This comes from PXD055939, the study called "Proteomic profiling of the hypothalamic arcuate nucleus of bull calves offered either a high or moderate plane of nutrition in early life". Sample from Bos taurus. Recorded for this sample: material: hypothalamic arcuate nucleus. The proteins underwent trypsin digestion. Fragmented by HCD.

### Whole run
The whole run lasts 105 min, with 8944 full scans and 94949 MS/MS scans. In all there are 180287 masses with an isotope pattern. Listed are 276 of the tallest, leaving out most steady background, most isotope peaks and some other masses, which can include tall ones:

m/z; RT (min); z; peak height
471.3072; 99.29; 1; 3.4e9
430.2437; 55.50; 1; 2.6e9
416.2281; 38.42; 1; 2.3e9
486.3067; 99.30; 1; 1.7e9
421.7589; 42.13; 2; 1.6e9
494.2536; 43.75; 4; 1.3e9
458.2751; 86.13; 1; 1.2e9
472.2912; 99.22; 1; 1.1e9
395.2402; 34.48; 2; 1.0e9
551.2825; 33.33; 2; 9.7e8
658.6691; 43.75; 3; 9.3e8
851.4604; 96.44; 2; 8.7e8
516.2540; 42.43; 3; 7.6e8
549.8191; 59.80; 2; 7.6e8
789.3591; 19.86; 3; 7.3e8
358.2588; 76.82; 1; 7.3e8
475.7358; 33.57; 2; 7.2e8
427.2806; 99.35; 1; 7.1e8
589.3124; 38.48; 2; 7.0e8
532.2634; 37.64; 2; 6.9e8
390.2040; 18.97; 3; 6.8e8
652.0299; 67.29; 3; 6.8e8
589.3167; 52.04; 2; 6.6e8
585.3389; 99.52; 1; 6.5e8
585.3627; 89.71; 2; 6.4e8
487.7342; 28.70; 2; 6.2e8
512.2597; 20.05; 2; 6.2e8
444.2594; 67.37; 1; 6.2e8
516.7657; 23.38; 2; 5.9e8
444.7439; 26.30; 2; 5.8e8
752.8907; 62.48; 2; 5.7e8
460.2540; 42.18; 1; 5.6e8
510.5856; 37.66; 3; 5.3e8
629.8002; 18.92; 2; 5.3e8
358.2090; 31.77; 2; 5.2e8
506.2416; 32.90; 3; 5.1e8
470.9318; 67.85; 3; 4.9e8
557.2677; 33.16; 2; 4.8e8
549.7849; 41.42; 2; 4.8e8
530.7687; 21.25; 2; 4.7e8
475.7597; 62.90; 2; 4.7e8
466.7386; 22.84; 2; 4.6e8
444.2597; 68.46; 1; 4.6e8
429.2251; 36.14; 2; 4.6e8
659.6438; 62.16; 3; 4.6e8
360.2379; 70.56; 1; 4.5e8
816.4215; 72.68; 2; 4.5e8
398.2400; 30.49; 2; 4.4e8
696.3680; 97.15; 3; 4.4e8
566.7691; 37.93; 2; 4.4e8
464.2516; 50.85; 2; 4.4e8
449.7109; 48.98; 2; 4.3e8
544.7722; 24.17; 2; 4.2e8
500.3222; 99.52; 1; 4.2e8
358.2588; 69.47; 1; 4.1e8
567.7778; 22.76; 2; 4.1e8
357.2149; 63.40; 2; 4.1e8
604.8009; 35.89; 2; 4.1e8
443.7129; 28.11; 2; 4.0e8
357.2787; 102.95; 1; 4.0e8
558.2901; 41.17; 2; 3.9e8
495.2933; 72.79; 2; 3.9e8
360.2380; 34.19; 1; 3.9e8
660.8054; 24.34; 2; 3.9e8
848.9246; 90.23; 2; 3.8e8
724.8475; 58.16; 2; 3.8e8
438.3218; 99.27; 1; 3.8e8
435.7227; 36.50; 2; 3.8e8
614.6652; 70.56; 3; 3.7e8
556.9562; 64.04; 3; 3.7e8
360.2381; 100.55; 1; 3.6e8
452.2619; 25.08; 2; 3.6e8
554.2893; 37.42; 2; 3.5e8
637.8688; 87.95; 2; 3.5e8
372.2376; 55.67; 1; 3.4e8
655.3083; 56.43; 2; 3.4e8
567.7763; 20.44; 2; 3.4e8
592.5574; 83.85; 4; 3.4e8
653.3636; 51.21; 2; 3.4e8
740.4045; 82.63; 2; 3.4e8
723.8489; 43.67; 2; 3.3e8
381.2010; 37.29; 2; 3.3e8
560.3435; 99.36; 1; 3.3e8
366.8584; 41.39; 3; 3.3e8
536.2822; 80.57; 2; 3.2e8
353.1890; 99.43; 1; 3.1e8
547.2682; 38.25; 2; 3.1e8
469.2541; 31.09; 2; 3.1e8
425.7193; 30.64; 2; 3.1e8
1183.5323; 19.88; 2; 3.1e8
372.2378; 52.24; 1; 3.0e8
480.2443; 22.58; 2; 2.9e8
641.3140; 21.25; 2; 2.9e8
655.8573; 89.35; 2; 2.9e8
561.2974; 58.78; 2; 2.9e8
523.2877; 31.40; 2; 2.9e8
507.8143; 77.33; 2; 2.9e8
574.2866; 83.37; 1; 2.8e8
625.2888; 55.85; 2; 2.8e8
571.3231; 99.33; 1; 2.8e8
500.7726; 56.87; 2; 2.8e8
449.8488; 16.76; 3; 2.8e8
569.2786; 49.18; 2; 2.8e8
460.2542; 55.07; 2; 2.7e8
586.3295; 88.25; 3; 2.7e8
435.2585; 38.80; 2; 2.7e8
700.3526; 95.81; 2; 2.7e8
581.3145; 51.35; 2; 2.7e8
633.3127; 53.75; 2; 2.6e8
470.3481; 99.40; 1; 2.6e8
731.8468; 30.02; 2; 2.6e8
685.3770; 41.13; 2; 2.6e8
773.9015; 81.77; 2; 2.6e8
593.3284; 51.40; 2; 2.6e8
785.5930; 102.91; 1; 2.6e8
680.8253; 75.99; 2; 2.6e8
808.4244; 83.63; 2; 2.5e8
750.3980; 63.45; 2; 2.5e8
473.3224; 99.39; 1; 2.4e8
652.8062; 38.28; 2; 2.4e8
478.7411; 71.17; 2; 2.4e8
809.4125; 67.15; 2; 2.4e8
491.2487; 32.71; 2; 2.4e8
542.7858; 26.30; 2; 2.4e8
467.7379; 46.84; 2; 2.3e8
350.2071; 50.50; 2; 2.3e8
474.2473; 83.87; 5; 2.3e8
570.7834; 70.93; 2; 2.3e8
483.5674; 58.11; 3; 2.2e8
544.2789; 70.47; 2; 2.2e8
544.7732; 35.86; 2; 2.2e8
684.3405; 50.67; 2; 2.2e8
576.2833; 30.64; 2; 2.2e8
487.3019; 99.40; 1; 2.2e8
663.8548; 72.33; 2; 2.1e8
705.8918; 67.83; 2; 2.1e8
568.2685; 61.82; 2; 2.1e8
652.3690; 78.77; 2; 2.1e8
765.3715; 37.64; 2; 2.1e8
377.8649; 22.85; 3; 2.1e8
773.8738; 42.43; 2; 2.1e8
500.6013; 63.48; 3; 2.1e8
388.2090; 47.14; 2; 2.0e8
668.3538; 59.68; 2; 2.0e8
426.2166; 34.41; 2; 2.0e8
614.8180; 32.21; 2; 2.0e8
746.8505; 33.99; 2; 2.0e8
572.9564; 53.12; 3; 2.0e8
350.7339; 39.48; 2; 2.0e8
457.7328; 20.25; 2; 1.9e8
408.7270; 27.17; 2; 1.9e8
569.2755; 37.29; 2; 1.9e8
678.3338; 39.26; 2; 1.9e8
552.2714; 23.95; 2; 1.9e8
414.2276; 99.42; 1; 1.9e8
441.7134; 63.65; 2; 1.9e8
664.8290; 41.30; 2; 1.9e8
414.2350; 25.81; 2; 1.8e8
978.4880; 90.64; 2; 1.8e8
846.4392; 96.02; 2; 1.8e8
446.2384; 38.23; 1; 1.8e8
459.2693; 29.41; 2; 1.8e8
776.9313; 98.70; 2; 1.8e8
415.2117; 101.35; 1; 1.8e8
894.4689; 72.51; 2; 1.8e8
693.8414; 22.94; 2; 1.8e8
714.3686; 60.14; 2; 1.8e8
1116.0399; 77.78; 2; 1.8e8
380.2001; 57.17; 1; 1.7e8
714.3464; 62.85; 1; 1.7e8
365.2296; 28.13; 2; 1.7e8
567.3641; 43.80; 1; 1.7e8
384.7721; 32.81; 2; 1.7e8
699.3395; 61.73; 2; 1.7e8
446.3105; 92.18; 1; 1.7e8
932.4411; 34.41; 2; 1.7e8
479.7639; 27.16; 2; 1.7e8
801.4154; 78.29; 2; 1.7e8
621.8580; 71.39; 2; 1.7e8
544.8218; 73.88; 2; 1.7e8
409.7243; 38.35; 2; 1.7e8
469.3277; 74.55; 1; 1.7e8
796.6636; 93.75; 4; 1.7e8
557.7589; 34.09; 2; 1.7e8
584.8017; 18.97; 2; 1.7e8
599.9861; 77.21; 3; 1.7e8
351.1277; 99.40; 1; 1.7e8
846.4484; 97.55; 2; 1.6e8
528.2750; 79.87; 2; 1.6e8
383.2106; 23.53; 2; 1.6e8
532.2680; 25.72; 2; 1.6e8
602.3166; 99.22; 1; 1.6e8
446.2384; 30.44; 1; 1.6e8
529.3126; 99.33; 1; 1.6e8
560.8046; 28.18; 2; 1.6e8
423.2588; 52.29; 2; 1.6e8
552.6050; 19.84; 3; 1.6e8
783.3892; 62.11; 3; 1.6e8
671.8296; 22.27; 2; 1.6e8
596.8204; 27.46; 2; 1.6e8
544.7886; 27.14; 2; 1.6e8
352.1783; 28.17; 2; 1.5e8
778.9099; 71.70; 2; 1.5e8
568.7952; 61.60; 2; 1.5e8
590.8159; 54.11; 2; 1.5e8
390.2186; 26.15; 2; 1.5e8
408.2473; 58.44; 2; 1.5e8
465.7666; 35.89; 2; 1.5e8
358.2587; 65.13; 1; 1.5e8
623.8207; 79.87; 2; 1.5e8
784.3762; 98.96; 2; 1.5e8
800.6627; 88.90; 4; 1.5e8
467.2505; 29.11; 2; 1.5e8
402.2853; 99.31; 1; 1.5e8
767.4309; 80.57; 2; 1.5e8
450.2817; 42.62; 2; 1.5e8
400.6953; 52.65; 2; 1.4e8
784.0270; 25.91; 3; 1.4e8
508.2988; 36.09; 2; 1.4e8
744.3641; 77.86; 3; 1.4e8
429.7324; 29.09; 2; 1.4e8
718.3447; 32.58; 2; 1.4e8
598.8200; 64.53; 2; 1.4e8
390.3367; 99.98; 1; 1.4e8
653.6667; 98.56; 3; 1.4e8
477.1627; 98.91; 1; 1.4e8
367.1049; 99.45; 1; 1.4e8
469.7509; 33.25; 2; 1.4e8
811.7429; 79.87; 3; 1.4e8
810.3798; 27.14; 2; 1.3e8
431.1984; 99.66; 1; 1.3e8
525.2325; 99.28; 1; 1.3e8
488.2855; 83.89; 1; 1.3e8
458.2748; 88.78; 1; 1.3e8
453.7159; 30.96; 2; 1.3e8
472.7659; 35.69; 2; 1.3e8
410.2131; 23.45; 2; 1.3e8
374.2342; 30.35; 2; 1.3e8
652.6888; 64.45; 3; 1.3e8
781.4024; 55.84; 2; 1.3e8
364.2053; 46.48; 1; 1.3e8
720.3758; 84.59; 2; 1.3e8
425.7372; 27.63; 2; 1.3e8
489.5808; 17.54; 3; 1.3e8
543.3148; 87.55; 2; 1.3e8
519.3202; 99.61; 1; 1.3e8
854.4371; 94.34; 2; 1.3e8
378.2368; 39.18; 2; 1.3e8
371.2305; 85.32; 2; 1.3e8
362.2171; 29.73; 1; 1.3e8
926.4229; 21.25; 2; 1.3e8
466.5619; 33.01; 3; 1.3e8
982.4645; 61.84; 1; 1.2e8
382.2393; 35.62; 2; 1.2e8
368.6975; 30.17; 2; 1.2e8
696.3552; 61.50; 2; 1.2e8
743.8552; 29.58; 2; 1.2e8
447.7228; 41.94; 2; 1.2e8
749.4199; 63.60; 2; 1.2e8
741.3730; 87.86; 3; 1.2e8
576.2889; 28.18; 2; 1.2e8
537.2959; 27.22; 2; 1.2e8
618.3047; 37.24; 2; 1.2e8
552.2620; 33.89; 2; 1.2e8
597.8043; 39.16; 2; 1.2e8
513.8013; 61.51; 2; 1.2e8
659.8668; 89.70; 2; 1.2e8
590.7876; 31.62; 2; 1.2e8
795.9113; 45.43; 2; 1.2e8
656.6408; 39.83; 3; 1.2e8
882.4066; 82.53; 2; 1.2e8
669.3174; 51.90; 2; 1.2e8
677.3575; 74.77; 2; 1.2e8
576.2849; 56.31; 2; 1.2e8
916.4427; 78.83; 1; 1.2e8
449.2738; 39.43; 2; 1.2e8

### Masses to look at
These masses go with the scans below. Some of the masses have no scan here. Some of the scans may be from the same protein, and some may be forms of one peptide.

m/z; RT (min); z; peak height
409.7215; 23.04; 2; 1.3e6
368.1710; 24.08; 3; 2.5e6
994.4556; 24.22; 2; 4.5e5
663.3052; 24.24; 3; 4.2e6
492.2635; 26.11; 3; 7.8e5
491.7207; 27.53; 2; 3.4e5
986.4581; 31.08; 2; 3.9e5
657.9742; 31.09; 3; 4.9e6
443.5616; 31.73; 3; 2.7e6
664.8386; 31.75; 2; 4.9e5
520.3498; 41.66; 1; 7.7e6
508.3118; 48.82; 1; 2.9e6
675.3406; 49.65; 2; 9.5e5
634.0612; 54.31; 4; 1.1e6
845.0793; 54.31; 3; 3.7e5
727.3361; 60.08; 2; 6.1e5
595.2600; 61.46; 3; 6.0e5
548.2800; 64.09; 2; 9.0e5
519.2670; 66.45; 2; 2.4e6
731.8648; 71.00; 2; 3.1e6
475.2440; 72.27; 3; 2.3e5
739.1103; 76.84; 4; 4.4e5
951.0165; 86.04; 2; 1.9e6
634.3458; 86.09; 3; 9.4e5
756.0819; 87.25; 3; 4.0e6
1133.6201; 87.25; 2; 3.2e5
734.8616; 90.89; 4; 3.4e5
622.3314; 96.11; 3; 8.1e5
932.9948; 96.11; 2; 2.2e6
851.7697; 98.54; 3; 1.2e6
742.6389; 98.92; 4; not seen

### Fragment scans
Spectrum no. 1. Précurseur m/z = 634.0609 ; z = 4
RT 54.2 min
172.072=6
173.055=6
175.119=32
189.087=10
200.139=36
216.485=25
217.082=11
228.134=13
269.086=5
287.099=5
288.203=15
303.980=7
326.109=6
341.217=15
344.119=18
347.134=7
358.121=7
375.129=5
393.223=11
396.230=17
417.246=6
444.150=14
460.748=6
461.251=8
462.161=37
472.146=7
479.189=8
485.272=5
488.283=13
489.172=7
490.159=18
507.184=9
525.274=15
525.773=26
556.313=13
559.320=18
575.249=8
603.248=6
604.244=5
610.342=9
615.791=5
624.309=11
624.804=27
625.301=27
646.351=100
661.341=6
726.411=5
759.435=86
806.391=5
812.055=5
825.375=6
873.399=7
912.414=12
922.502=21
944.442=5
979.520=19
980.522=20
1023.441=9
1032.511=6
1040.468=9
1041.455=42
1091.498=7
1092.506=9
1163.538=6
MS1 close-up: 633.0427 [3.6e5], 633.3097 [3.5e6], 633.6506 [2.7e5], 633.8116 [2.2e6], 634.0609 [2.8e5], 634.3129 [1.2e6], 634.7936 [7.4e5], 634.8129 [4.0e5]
Likeliest peptide: VGEVC(+57.02)HITC(+57.02)KPEYAYGLAGSPPK
Reliability: possible
From: Peptidyl-prolyl cis-trans isomerase FKBP4 (FKBP4, Q9TRY0), if the peptide is right
Ions assigned: [(341.217, "y(3)"), (485.272, "y(5)"), (556.313, "y(6)"), (726.411, "y(8)"), (812.055, "y(22)+++")]
Likely co-fragmented peptide: DGNGYISAAELR/2 at m/z 633.31, with b(2) 173.055, y(1) 175.119, b(3) 287.099, y(2) 288.203, b(4) 344.119, y(3) 417.246, y(4) 488.283, b(5) 507.184, y(5) 559.320, y(6) 646.351, y(7) 759.435, y(8) 922.502, y(9) 979.520, b(11) 1091.498

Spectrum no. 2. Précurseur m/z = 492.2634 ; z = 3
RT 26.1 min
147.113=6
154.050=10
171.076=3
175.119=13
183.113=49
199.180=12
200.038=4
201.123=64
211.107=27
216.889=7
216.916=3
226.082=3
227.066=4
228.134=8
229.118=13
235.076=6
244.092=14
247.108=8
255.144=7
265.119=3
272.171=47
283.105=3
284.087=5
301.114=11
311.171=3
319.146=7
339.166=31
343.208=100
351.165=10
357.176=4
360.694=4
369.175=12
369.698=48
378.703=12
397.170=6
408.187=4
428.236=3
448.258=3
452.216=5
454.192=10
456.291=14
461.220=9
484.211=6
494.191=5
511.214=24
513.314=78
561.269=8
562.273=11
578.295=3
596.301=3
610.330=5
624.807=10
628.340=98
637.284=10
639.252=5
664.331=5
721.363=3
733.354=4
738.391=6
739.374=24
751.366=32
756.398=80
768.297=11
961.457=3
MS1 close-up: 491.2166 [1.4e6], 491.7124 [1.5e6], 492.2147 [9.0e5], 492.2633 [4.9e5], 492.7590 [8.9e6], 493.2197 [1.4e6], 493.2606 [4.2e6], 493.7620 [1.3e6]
Likeliest peptide: LLSSLEWLM(+15.99)PNR
Reliability: possible
From: F-box/LRR-repeat protein 6 (FBXL6, F1MTY1), if the peptide is right
Ions assigned: [(175.119, "y(1)"), (961.457, "y(7)"), (624.807, "y(10)++"), (199.180, "a(2)")]

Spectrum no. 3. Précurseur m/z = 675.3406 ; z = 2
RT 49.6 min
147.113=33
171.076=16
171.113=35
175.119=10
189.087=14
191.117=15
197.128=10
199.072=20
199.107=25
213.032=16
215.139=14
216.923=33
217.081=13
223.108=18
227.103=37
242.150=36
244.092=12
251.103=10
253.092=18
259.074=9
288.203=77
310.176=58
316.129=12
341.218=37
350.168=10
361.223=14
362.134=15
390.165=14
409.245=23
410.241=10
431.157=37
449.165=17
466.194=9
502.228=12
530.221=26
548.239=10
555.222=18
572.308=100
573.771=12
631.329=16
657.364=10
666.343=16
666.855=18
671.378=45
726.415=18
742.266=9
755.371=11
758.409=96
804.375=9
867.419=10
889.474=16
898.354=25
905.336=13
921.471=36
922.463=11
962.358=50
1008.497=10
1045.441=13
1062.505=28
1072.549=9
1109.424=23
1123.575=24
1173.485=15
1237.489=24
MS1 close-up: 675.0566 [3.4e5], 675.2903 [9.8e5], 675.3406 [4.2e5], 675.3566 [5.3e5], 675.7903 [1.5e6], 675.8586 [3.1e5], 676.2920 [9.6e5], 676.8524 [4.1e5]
Likeliest peptide: PEYAYGLAGSPPK
Reliability: confident
From: Peptidyl-prolyl cis-trans isomerase FKBP4 (FKBP4, Q9TRY0)
Ions assigned: [(147.113, "y(1)"), (341.218, "y(3)"), (726.415, "y(8)"), (889.474, "y(9)"), (1123.575, "y(11)"), (227.103, "b(2)"), (390.165, "b(3)"), (410.241, "y(4)-H2O"), (199.107, "a(2)"), (666.343, "precursor-H2O++")]

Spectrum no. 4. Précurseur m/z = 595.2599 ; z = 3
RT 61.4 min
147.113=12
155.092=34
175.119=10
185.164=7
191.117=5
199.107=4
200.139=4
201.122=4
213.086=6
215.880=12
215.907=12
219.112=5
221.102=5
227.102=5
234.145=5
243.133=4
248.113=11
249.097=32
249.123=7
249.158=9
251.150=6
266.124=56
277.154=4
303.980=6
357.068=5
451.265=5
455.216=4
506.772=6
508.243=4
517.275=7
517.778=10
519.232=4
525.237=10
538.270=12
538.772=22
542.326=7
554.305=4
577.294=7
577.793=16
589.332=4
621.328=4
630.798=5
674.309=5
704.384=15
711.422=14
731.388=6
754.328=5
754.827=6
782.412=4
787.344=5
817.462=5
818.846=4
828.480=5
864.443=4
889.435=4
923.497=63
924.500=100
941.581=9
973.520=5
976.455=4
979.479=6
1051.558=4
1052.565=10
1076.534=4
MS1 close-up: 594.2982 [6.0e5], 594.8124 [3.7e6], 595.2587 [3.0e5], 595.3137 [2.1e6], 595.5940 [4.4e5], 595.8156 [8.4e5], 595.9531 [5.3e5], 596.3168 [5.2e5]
Likeliest peptide: FEC(+57.02)SHFSSYLEYSK
Reliability: probable
From: Catechol O-methyltransferase (COMT, A7MBI7)
Ions assigned: [(147.113, "y(1)"), (234.145, "y(2)"), (199.107, "y(3)++"), (889.435, "y(7)"), (976.455, "y(8)"), (630.798, "y(10)++"), (674.309, "y(11)++"), (754.328, "y(12)++"), (818.846, "y(13)++"), (508.243, "y(4)-H2O"), (621.328, "y(5)-H2O"), (249.123, "a(2)"), (754.827, "y(12)++ M+1")]
Likely co-fragmented peptide: HQPDFIYLR/2 at m/z 594.81, with y(1) 175.119, b(2) 266.124, y(3) 451.265, y(5) 711.422, y(7) 923.497, y(8) 1051.558

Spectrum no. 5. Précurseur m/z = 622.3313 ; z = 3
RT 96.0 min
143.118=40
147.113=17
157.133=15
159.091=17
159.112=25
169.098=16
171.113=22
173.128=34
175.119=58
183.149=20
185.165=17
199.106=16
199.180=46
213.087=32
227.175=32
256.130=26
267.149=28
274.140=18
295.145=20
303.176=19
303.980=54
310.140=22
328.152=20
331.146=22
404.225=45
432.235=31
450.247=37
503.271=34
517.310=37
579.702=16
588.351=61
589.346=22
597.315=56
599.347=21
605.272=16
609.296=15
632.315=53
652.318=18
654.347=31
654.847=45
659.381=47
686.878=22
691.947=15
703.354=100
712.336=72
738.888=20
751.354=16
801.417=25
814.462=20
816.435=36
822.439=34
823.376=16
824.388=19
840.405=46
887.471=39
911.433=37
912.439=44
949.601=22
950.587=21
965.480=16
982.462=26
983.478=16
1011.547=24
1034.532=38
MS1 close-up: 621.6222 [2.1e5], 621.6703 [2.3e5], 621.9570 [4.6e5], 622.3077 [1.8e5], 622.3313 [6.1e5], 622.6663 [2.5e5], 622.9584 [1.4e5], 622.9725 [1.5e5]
Likeliest peptide: LLTIEFNPDYAAITQR
Reliability: confident
From: Catechol O-methyltransferase (COMT, A7MBI7)
Ions assigned: [(175.119, "y(1)"), (303.176, "y(2)"), (404.225, "y(3)"), (517.310, "y(4)"), (588.351, "y(5)"), (659.381, "y(6)"), (822.439, "y(7)"), (1034.532, "y(9)"), (227.175, "b(2)"), (199.180, "a(2)")]
Likely co-fragmented peptide: AVC(+57.02)MLSNTTAIAEAWAR/3 at m/z 622.31, with b(2) 171.113, b(3) 331.146, y(3) 432.235, y(4) 503.271, y(5) 632.315, y(6) 703.354, y(7) 816.435, y(8) 887.471

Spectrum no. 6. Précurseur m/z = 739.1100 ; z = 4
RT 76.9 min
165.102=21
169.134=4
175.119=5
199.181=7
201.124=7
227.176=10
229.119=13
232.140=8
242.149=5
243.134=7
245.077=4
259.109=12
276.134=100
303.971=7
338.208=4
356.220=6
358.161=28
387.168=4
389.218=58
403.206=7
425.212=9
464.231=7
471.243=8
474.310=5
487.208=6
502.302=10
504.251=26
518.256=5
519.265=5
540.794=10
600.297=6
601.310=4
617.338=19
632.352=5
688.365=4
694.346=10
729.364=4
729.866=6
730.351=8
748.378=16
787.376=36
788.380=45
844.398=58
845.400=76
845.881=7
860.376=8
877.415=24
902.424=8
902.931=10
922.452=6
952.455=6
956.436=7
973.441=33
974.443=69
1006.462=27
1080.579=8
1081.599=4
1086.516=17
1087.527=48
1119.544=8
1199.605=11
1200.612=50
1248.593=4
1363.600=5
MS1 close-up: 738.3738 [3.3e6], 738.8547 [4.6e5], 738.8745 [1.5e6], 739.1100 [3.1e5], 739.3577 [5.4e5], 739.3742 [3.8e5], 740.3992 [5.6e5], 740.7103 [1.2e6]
Likeliest peptide: no confident match

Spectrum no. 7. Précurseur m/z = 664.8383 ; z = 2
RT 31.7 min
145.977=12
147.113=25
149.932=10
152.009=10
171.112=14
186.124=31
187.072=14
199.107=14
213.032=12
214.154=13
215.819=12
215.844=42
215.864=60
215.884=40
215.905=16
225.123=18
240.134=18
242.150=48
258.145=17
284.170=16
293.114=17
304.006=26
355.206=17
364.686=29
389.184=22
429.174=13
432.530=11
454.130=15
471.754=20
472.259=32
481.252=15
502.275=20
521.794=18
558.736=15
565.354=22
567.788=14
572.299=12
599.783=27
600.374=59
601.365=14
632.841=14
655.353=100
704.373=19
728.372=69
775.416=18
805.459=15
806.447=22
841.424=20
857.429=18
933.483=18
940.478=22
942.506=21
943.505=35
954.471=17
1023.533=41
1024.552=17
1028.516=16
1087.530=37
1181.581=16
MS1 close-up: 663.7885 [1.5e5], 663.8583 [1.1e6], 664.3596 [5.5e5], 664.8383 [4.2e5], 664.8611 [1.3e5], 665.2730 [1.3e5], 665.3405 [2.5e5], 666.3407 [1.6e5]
Likeliest peptide: LQM(+15.99)VEM(+15.99)PLAHK
Reliability: confident
From: Serpin H1 (SERPINH1, Q2KJH6)
Ions assigned: [(147.113, "y(1)"), (284.170, "y(2)"), (355.206, "y(3)"), (565.354, "y(5)"), (841.424, "y(7)"), (940.478, "y(8)"), (1087.530, "y(9)"), (242.150, "b(2)"), (389.184, "b(3)"), (1023.533, "y(9)-CH4SO"), (599.783, "y(10)-NH3++"), (225.123, "b(2)-NH3"), (214.154, "a(2)"), (632.841, "precursor-CH4SO++")]

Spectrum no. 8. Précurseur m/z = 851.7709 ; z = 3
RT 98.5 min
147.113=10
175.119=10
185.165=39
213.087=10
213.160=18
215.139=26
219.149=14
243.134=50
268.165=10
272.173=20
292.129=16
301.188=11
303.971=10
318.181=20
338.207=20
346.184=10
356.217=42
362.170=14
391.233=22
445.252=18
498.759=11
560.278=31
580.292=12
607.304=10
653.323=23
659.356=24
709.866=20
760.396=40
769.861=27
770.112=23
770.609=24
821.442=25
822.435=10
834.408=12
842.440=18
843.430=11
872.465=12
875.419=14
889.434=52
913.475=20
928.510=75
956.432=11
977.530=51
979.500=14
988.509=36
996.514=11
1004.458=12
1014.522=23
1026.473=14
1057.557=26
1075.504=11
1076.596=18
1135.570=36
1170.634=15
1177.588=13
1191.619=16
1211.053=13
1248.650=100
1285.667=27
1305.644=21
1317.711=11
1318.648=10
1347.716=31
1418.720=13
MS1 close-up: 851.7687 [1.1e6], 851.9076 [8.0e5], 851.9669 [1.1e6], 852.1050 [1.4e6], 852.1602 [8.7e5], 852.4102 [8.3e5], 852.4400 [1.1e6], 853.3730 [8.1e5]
Likeliest peptide: NLDRETIATYQLFVETVDVNGR
Reliability: confident
From: Cadherin-13 (CDH13, Q3B7N0)
Ions assigned: [(175.119, "y(1)"), (346.184, "y(3)"), (445.252, "y(4)"), (560.278, "y(5)"), (659.356, "y(6)"), (760.396, "y(7)"), (889.434, "y(8)"), (988.509, "y(9)"), (1135.570, "y(10)"), (1248.650, "y(11)"), (842.440, "b(7)"), (913.475, "b(8)"), (1014.522, "b(9)"), (1177.588, "b(10)"), (1305.644, "b(11)"), (653.323, "b(11)++"), (1418.720, "b(12)"), (709.866, "b(12)++"), (996.514, "b(9)-H2O"), (498.759, "b(9)-H2O++"), (580.292, "b(10)-H2O++")]
Likely co-fragmented peptide: EILVGDVGVTITDPFK/2 at m/z 851.97, with y(1) 147.113, b(2) 243.134, b(3) 356.217, y(3) 391.233, y(7) 821.442, y(9) 977.530, y(10) 1076.596, y(11) 1191.619, y(13) 1347.716

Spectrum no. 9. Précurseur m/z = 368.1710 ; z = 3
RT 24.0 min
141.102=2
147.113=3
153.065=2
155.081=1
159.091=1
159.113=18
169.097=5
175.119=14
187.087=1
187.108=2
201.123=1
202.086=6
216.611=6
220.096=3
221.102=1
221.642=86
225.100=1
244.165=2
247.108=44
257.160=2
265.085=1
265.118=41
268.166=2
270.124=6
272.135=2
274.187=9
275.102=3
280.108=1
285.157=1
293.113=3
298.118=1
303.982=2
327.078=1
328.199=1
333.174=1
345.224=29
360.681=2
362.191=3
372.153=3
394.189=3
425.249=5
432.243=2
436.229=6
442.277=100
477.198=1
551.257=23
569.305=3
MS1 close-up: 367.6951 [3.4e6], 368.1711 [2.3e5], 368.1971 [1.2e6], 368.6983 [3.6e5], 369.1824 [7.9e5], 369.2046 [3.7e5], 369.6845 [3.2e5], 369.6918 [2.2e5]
Likeliest peptide: EWAM(+15.99)HVGEK
Reliability: probable
From: Catechol O-methyltransferase (COMT, A7MBI7)
Ions assigned: [(147.113, "y(1)"), (333.174, "y(3)"), (432.243, "y(4)"), (569.305, "y(5)"), (285.157, "y(5)++"), (394.189, "y(7)++"), (362.191, "y(7)-CH4SO++"), (298.118, "b(2)-H2O"), (159.091, "immonium W")]

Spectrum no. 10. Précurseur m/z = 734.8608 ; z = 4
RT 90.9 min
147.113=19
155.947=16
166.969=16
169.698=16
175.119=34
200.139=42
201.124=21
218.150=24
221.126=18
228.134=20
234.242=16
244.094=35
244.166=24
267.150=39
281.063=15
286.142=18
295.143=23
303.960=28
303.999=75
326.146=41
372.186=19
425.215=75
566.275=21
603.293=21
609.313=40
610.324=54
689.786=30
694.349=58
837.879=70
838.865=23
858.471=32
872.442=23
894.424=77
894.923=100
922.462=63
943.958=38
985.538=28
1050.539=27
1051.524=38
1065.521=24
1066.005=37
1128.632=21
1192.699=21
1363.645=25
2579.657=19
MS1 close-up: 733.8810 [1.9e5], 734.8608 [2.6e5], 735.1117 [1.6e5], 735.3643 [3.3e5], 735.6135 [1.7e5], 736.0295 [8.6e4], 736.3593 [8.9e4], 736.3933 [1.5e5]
Likeliest peptide: STHVPVGEDQVQHMELVQDLAQSFNK
Reliability: probable
From: Tryptophan--tRNA ligase, mitochondrial (WARS2, Q3T099)
Ions assigned: [(147.113, "y(1)"), (694.349, "y(6)"), (922.462, "y(8)"), (1065.521, "y(18)++"), (326.146, "b(3)"), (425.215, "b(4)"), (837.879, "b(15)++"), (894.424, "b(16)++"), (943.958, "b(17)++"), (566.275, "b(11)-H2O++"), (286.142, "int. VGE"), (894.923, "b(16)++ M+1")]

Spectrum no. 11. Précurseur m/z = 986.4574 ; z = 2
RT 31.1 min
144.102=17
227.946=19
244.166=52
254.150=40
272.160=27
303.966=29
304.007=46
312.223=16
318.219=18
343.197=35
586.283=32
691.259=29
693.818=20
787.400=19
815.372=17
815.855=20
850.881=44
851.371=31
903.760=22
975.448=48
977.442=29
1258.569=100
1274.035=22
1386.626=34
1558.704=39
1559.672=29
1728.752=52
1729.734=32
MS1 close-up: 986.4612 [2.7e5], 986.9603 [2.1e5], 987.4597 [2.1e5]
Likeliest peptide: ATVAAGDQPADAEMRDEPK
Reliability: probable
From: Peptidyl-prolyl cis-trans isomerase FKBP4 (FKBP4, Q9TRY0)
Ions assigned: [(244.166, "y(2)"), (975.448, "y(8)"), (1258.569, "y(11)"), (1386.626, "y(12)"), (693.818, "y(12)++"), (815.372, "y(15)++"), (850.881, "y(16)++"), (272.160, "b(3)"), (343.197, "b(4)"), (586.283, "b(7)"), (1728.752, "b(17)"), (254.150, "b(3)-H2O"), (977.442, "precursor-H2O++")]

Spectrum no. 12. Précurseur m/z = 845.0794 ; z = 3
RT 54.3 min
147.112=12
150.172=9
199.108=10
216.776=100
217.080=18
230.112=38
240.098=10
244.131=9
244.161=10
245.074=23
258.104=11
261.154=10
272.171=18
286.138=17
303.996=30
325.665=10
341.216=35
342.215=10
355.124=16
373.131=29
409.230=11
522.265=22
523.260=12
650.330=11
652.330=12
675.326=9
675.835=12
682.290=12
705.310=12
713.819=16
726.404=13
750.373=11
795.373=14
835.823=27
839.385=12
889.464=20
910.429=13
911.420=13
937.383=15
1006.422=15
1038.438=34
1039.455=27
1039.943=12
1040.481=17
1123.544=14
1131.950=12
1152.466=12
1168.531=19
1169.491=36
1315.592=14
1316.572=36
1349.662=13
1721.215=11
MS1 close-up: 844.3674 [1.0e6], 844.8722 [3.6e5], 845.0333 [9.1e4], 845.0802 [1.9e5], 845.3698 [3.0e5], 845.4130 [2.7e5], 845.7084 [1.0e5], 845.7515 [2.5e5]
Relative to scan 3, the neutral mass is about 1183.55 Da heavier. The peaks in common include scan 3's y(1), y(3), y(8) and y(9).
Likeliest peptide: VGEVC(+57.02)HITC(+57.02)KPEYAYGLAGSPPK
Reliability: probable
From: Peptidyl-prolyl cis-trans isomerase FKBP4 (FKBP4, Q9TRY0)
Ions assigned: [(147.112, "y(1)"), (244.161, "y(2)"), (341.216, "y(3)"), (726.404, "y(8)"), (889.464, "y(9)"), (1123.544, "y(11)"), (1349.662, "y(13)"), (675.326, "y(13)++"), (286.138, "b(3)"), (682.290, "b(6)"), (795.373, "b(7)"), (1038.438, "b(9)-H2O"), (839.385, "precursor-NH3+++")]

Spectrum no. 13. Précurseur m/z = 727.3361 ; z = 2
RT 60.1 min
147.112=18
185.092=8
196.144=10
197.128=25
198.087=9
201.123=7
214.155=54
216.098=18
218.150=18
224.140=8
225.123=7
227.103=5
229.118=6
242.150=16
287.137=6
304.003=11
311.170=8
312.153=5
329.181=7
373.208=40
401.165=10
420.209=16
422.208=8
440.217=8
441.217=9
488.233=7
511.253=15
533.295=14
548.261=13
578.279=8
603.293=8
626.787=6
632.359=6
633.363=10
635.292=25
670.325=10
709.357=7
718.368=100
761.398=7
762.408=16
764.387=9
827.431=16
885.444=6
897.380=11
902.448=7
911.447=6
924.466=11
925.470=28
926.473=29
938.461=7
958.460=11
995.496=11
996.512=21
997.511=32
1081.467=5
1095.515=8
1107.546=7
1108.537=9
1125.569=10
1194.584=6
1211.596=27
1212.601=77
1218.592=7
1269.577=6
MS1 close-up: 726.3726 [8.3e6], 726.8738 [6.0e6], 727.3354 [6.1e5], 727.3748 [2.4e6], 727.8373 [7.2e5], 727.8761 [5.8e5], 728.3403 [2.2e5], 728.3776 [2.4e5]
Likeliest peptide: PSPNM(+15.99)FYIDPEK
Reliability: likely
Runners-up: PSP(+15.99)NMFYIDPEK [unlikely]
From: Cadherin-13 (CDH13, Q3B7N0), if the peptide is right
Ions assigned, taking the likeliest candidate: [(147.112, "y(1)"), (373.208, "y(3)"), (488.233, "y(4)"), (764.387, "y(6)"), (911.447, "y(7)"), (1269.577, "y(10)"), (635.292, "y(10)++"), (185.092, "b(2)"), (1081.467, "b(9)"), (603.293, "y(10)-CH4SO++"), (626.787, "y(10)-NH3++")]

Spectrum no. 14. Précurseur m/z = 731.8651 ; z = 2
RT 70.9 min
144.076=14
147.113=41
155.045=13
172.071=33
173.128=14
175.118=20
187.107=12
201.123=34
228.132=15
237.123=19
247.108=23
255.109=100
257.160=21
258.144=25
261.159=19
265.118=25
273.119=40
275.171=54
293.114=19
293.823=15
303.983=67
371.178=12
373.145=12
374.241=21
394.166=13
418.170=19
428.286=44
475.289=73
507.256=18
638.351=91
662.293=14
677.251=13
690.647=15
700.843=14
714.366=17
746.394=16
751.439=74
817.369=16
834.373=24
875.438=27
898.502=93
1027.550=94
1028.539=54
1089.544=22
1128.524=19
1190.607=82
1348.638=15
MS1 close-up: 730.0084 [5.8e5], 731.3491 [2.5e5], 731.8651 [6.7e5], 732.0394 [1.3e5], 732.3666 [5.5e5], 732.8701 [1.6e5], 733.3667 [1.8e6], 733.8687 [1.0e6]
Likeliest peptide: NGTYEFLYTVQK
Reliability: confident
From: Tripartite motif-containing protein 2 (TRIM2, A4IF63)
Ions assigned: [(147.113, "y(1)"), (275.171, "y(2)"), (374.241, "y(3)"), (475.289, "y(4)"), (638.351, "y(5)"), (751.439, "y(6)"), (898.502, "y(7)"), (1027.550, "y(8)"), (1190.607, "y(9)"), (172.071, "b(2)"), (273.119, "b(3)"), (257.160, "y(2)-H2O"), (258.144, "y(2)-NH3"), (155.045, "b(2)-NH3"), (255.109, "b(3)-H2O"), (418.170, "b(4)-H2O"), (144.076, "a(2)"), (173.128, "int. TV-CO"), (201.123, "int. TV"), (228.132, "int. VQ"), (237.123, "int. TY-CO"), (247.108, "int. TY-H2O"), (261.159, "int. FL"), (265.118, "int. TY"), (293.114, "int. YE")]

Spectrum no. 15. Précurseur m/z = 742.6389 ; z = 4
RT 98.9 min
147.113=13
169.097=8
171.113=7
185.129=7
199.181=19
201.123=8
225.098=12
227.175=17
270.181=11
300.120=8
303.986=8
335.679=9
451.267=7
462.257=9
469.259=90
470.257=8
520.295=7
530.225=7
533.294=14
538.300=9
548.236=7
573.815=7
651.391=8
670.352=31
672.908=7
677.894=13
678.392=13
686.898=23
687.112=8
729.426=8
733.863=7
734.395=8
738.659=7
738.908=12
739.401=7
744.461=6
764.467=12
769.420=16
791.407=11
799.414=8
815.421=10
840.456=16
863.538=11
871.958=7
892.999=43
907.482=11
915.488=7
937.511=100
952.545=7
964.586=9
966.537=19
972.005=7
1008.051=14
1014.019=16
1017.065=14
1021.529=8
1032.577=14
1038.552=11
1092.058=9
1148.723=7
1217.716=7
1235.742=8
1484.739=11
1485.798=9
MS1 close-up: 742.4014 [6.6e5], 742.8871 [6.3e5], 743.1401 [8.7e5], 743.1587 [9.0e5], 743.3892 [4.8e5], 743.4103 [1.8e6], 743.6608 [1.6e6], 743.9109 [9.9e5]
Likeliest peptide: not identified

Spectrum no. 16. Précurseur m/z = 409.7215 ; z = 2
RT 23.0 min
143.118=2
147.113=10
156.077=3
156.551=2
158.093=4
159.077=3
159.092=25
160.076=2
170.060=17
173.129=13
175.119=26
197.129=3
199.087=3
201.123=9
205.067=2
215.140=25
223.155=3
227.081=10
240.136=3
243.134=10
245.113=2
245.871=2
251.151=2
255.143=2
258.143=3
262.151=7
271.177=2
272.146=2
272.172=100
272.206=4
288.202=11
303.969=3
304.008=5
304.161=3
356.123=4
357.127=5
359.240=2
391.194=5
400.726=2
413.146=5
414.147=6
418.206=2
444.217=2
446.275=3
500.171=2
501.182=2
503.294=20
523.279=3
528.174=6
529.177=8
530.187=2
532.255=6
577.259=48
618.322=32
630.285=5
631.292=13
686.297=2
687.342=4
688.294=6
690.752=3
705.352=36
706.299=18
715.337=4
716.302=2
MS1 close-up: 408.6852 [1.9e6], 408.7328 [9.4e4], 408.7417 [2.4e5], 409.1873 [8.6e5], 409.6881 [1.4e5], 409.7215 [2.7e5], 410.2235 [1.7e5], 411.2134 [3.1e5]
Likeliest peptide: LSDGSALR
Reliability: confident
From: COMM domain-containing protein 5 (COMMD5, Q5E9K1)
Ions assigned: [(175.119, "y(1)"), (288.202, "y(2)"), (359.240, "y(3)"), (446.275, "y(4)"), (503.294, "y(5)"), (618.322, "y(6)"), (705.352, "y(7)"), (201.123, "b(2)"), (158.093, "y(1)-NH3"), (271.177, "y(2)-NH3"), (687.342, "y(7)-H2O"), (173.129, "a(2)")]

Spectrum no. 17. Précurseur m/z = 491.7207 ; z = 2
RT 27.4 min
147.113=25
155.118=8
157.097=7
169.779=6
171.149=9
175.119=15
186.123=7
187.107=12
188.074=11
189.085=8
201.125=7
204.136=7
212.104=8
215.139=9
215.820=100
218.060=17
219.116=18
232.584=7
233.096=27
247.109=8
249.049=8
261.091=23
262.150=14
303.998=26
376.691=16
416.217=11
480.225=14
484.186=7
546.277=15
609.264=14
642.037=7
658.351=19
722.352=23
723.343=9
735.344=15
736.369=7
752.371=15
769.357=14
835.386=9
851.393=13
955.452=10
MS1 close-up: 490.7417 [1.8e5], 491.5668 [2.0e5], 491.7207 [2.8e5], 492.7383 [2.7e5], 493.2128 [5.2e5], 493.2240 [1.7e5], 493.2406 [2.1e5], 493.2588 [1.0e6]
Likeliest peptide: MELEAM(+15.99)SR
Reliability: confident
From: Dolichyl-diphosphooligosaccharide--protein glycosyltransferase subunit TMEM258 (TMEM258, Q32P84)
Ions assigned: [(175.119, "y(1)"), (262.150, "y(2)"), (480.225, "y(4)"), (609.264, "y(5)"), (722.352, "y(6)"), (851.393, "y(7)"), (261.091, "b(2)"), (658.351, "y(6)-CH4SO"), (233.096, "a(2)")]

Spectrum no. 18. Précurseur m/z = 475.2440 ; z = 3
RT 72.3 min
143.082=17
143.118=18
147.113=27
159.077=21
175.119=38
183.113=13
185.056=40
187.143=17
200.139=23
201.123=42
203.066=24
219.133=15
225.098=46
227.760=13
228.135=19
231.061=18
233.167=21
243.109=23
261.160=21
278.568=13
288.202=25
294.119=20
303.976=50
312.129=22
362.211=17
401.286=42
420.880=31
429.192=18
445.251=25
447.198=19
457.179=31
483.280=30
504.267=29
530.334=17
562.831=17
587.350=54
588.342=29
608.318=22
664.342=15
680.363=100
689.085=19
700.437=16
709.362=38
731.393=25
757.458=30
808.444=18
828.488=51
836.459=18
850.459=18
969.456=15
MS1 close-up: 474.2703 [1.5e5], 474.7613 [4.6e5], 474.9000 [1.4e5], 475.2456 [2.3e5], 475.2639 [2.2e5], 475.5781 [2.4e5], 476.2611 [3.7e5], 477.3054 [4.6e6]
Likeliest peptide: DDEVHAGLGELLR
Reliability: confident
From: Serpin H1 (SERPINH1, Q2KJH6)
Ions assigned: [(175.119, "y(1)"), (288.202, "y(2)"), (401.286, "y(3)"), (530.334, "y(4)"), (587.350, "y(5)"), (700.437, "y(6)"), (757.458, "y(7)"), (828.488, "y(8)"), (483.280, "y(9)++"), (231.061, "b(2)"), (203.066, "a(2)"), (228.135, "int. GLG")]

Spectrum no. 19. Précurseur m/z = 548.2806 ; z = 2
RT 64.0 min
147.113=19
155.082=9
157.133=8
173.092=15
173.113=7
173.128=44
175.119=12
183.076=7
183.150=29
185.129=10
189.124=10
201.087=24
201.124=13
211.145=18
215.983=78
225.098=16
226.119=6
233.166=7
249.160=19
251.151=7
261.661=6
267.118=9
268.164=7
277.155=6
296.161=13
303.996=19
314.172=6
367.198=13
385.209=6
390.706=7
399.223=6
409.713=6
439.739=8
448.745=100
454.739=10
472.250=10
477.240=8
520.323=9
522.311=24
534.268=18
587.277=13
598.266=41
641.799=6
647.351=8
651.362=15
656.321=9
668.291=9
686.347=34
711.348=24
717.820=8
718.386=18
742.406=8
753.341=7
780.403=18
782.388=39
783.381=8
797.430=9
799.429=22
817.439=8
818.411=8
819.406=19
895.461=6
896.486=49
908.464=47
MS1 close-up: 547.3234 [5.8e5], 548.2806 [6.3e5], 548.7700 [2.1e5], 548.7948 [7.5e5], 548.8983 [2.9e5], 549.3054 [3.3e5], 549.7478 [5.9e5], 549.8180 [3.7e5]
Likeliest peptide: EAIAIFM(+15.99)ER
Reliability: confident
From: GB1/RHD3-type G domain-containing protein (LOC107131333, E1B824)
Ions assigned: [(175.119, "y(1)"), (598.266, "y(4)"), (711.348, "y(5)"), (782.388, "y(6)"), (201.087, "b(2)"), (314.172, "b(3)"), (385.209, "b(4)"), (534.268, "y(4)-CH4SO"), (647.351, "y(5)-CH4SO"), (718.386, "y(6)-CH4SO"), (183.076, "b(2)-H2O"), (296.161, "b(3)-H2O"), (367.198, "b(4)-H2O"), (173.092, "a(2)")]

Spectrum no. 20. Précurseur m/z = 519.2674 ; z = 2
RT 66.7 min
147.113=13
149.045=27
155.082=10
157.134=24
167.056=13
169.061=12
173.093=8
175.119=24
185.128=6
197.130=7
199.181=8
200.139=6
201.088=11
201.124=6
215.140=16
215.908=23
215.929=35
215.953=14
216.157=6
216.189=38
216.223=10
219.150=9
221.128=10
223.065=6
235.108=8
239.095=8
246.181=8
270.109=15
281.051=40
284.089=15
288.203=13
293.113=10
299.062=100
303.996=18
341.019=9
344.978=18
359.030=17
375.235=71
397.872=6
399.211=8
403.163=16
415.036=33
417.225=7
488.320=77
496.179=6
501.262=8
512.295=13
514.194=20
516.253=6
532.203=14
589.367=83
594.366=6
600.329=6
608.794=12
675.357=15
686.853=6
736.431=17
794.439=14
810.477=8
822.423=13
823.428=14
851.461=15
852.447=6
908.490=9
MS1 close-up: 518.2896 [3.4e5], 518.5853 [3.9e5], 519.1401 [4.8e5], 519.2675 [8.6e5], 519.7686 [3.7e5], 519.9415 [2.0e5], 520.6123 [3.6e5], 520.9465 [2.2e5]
Likeliest peptide: EGDFTLSLR
Reliability: confident
From: Tripartite motif-containing protein 2 (TRIM2, A4IF63)
Ions assigned: [(175.119, "y(1)"), (288.203, "y(2)"), (375.235, "y(3)"), (488.320, "y(4)"), (589.367, "y(5)"), (736.431, "y(6)"), (851.461, "y(7)"), (908.490, "y(8)"), (417.225, "y(7)-H2O++"), (169.061, "b(2)-H2O"), (284.089, "b(3)-H2O"), (532.203, "b(5)-H2O")]

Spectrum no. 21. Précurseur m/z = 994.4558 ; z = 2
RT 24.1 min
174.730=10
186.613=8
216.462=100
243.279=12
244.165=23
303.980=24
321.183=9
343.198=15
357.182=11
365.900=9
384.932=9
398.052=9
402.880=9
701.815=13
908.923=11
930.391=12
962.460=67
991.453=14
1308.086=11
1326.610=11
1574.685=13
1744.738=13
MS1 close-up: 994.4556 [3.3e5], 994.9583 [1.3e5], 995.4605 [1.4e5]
Relative to scan 11, the neutral mass is about 16.00 Da heavier. Recurring here: that scan's b(4) and y(2). Moved by the same mass, divided by the ion's charge: scan 11's b(17) to 1744.738, y(8) to 991.453, y(12)++ to 701.815.
Likeliest peptide: ATVAAGDQPADAEM(+15.99)RDEPK
Reliability: probable
From: Peptidyl-prolyl cis-trans isomerase FKBP4 (FKBP4, Q9TRY0)
Ions assigned: [(244.165, "y(2)"), (991.453, "y(8)"), (701.815, "y(12)++"), (1574.685, "y(14)"), (343.198, "b(4)"), (1744.738, "b(17)"), (962.460, "precursor-CH4SO++")]

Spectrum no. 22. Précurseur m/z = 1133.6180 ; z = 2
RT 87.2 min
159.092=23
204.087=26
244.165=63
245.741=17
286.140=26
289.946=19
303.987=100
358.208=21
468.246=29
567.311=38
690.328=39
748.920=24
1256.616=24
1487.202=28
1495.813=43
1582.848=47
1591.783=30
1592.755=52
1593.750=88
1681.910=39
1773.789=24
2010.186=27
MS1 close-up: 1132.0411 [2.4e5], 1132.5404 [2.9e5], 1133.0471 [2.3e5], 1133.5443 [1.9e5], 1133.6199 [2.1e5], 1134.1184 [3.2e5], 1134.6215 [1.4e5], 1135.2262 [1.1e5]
Likeliest peptide: GDIVTVVSPALLDRETLENPK
Reliability: probable
From: Cadherin-13 (CDH13, Q3B7N0)
Ions assigned: [(244.165, "y(2)"), (358.208, "y(3)"), (1495.813, "y(13)"), (1582.848, "y(14)"), (1681.910, "y(15)"), (286.140, "b(3)"), (468.246, "b(5)-H2O"), (567.311, "b(6)-H2O")]

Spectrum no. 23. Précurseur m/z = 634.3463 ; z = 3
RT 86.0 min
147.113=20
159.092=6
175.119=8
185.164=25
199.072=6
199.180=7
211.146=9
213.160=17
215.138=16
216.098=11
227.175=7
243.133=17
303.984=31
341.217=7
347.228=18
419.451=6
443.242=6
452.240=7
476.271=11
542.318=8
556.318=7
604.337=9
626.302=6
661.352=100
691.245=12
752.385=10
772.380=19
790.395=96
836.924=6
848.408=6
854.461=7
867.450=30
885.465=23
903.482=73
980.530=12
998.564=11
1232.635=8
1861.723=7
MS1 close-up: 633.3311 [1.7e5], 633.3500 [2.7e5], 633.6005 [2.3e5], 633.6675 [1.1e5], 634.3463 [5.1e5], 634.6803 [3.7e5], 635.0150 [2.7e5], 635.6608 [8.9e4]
Likeliest peptide: VLQSQLDTLLEGQESIK
Reliability: confident
From: Tripartite motif-containing protein 2 (TRIM2, A4IF63)
Ions assigned: [(147.113, "y(1)"), (347.228, "y(3)"), (476.271, "y(4)"), (604.337, "y(5)"), (661.352, "y(6)"), (790.395, "y(7)"), (903.482, "y(8)"), (452.240, "y(8)++"), (1232.635, "y(11)"), (213.160, "b(2)"), (341.217, "b(3)"), (885.465, "b(8)"), (998.564, "b(9)"), (772.380, "y(7)-H2O"), (443.242, "y(8)-H2O++"), (867.450, "b(8)-H2O"), (980.530, "b(9)-H2O"), (185.164, "a(2)"), (199.180, "int. LL-CO"), (215.138, "int. TL"), (216.098, "int. QS"), (227.175, "int. LL"), (243.133, "int. LE")]

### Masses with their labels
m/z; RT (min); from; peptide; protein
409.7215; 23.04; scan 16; LSDGSALR; COMMD5
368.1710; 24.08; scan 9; EWAM(+15.99)HVGEK; COMT
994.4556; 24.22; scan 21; ATVAAGDQPADAEM(+15.99)RDEPK; FKBP4
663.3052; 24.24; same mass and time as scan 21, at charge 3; ATVAAGDQPADAEM(+15.99)RDEPK; FKBP4
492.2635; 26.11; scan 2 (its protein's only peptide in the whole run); LLSSLEWLM(+15.99)PNR (only a guess); FBXL6, if the peptide is right (rests on one peptide)
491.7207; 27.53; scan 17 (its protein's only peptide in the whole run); MELEAM(+15.99)SR; TMEM258 (rests on one peptide)
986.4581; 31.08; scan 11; ATVAAGDQPADAEMRDEPK; FKBP4
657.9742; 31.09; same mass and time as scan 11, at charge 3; ATVAAGDQPADAEMRDEPK; FKBP4
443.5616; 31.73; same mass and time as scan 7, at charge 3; LQM(+15.99)VEM(+15.99)PLAHK; SERPINH1
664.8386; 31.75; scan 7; LQM(+15.99)VEM(+15.99)PLAHK; SERPINH1
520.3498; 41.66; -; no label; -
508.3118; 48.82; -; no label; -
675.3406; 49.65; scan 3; PEYAYGLAGSPPK; FKBP4
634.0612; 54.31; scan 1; VGEVC(+57.02)HITC(+57.02)KPEYAYGLAGSPPK (uncertain); FKBP4, if the peptide is right
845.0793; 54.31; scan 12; VGEVC(+57.02)HITC(+57.02)KPEYAYGLAGSPPK; FKBP4
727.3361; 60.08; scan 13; PSPNM(+15.99)FYIDPEK (uncertain); CDH13, if the peptide is right
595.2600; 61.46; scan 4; FEC(+57.02)SHFSSYLEYSK; COMT
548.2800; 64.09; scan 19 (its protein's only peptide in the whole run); EAIAIFM(+15.99)ER; GB1/RHD3-type G domain-containing protein (E1B824) (rests on one peptide)
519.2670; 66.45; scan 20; EGDFTLSLR; TRIM2
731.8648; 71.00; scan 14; NGTYEFLYTVQK; TRIM2
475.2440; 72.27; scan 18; DDEVHAGLGELLR; SERPINH1
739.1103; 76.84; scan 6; no label; -
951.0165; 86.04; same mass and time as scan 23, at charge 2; VLQSQLDTLLEGQESIK; TRIM2
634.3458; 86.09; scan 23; VLQSQLDTLLEGQESIK; TRIM2
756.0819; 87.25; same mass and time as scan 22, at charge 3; GDIVTVVSPALLDRETLENPK; CDH13
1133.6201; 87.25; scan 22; GDIVTVVSPALLDRETLENPK; CDH13
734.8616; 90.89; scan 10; STHVPVGEDQVQHMELVQDLAQSFNK; WARS2
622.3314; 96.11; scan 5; LLTIEFNPDYAAITQR; COMT
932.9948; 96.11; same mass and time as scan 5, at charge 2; LLTIEFNPDYAAITQR; COMT
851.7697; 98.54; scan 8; NLDRETIATYQLFVETVDVNGR; CDH13
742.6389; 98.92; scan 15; no label; -

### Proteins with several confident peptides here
- Scans 3, 11, 12 and 21: 3 peptides of Peptidyl-prolyl cis-trans isomerase FKBP4 (FKBP4, Q9TRY0). These scans cover residues 99-121 and 427-445 of its 459 residues. Scan 1 may belong here too.
- Scans 4, 5 and 9: 3 peptides of Catechol O-methyltransferase (COMT, A7MBI7). These scans cover residues 88-96, 137-152 and 240-253 of its 272 residues.
- Scans 7 and 18: 2 peptides of Serpin H1 (SERPINH1, Q2KJH6). These scans cover residues 104-116 and 253-263 of its 418 residues.
- Scans 8 and 22: 2 peptides of Cadherin-13 (CDH13, Q3B7N0). These scans cover residues 202-223 and 306-326 of its 713 residues. Scan 13 may belong here too.
- Scans 14, 20 and 23: 3 peptides of Tripartite motif-containing protein 2 (TRIM2, A4IF63). These scans cover residues 236-252 and 386-406 of its 744 residues.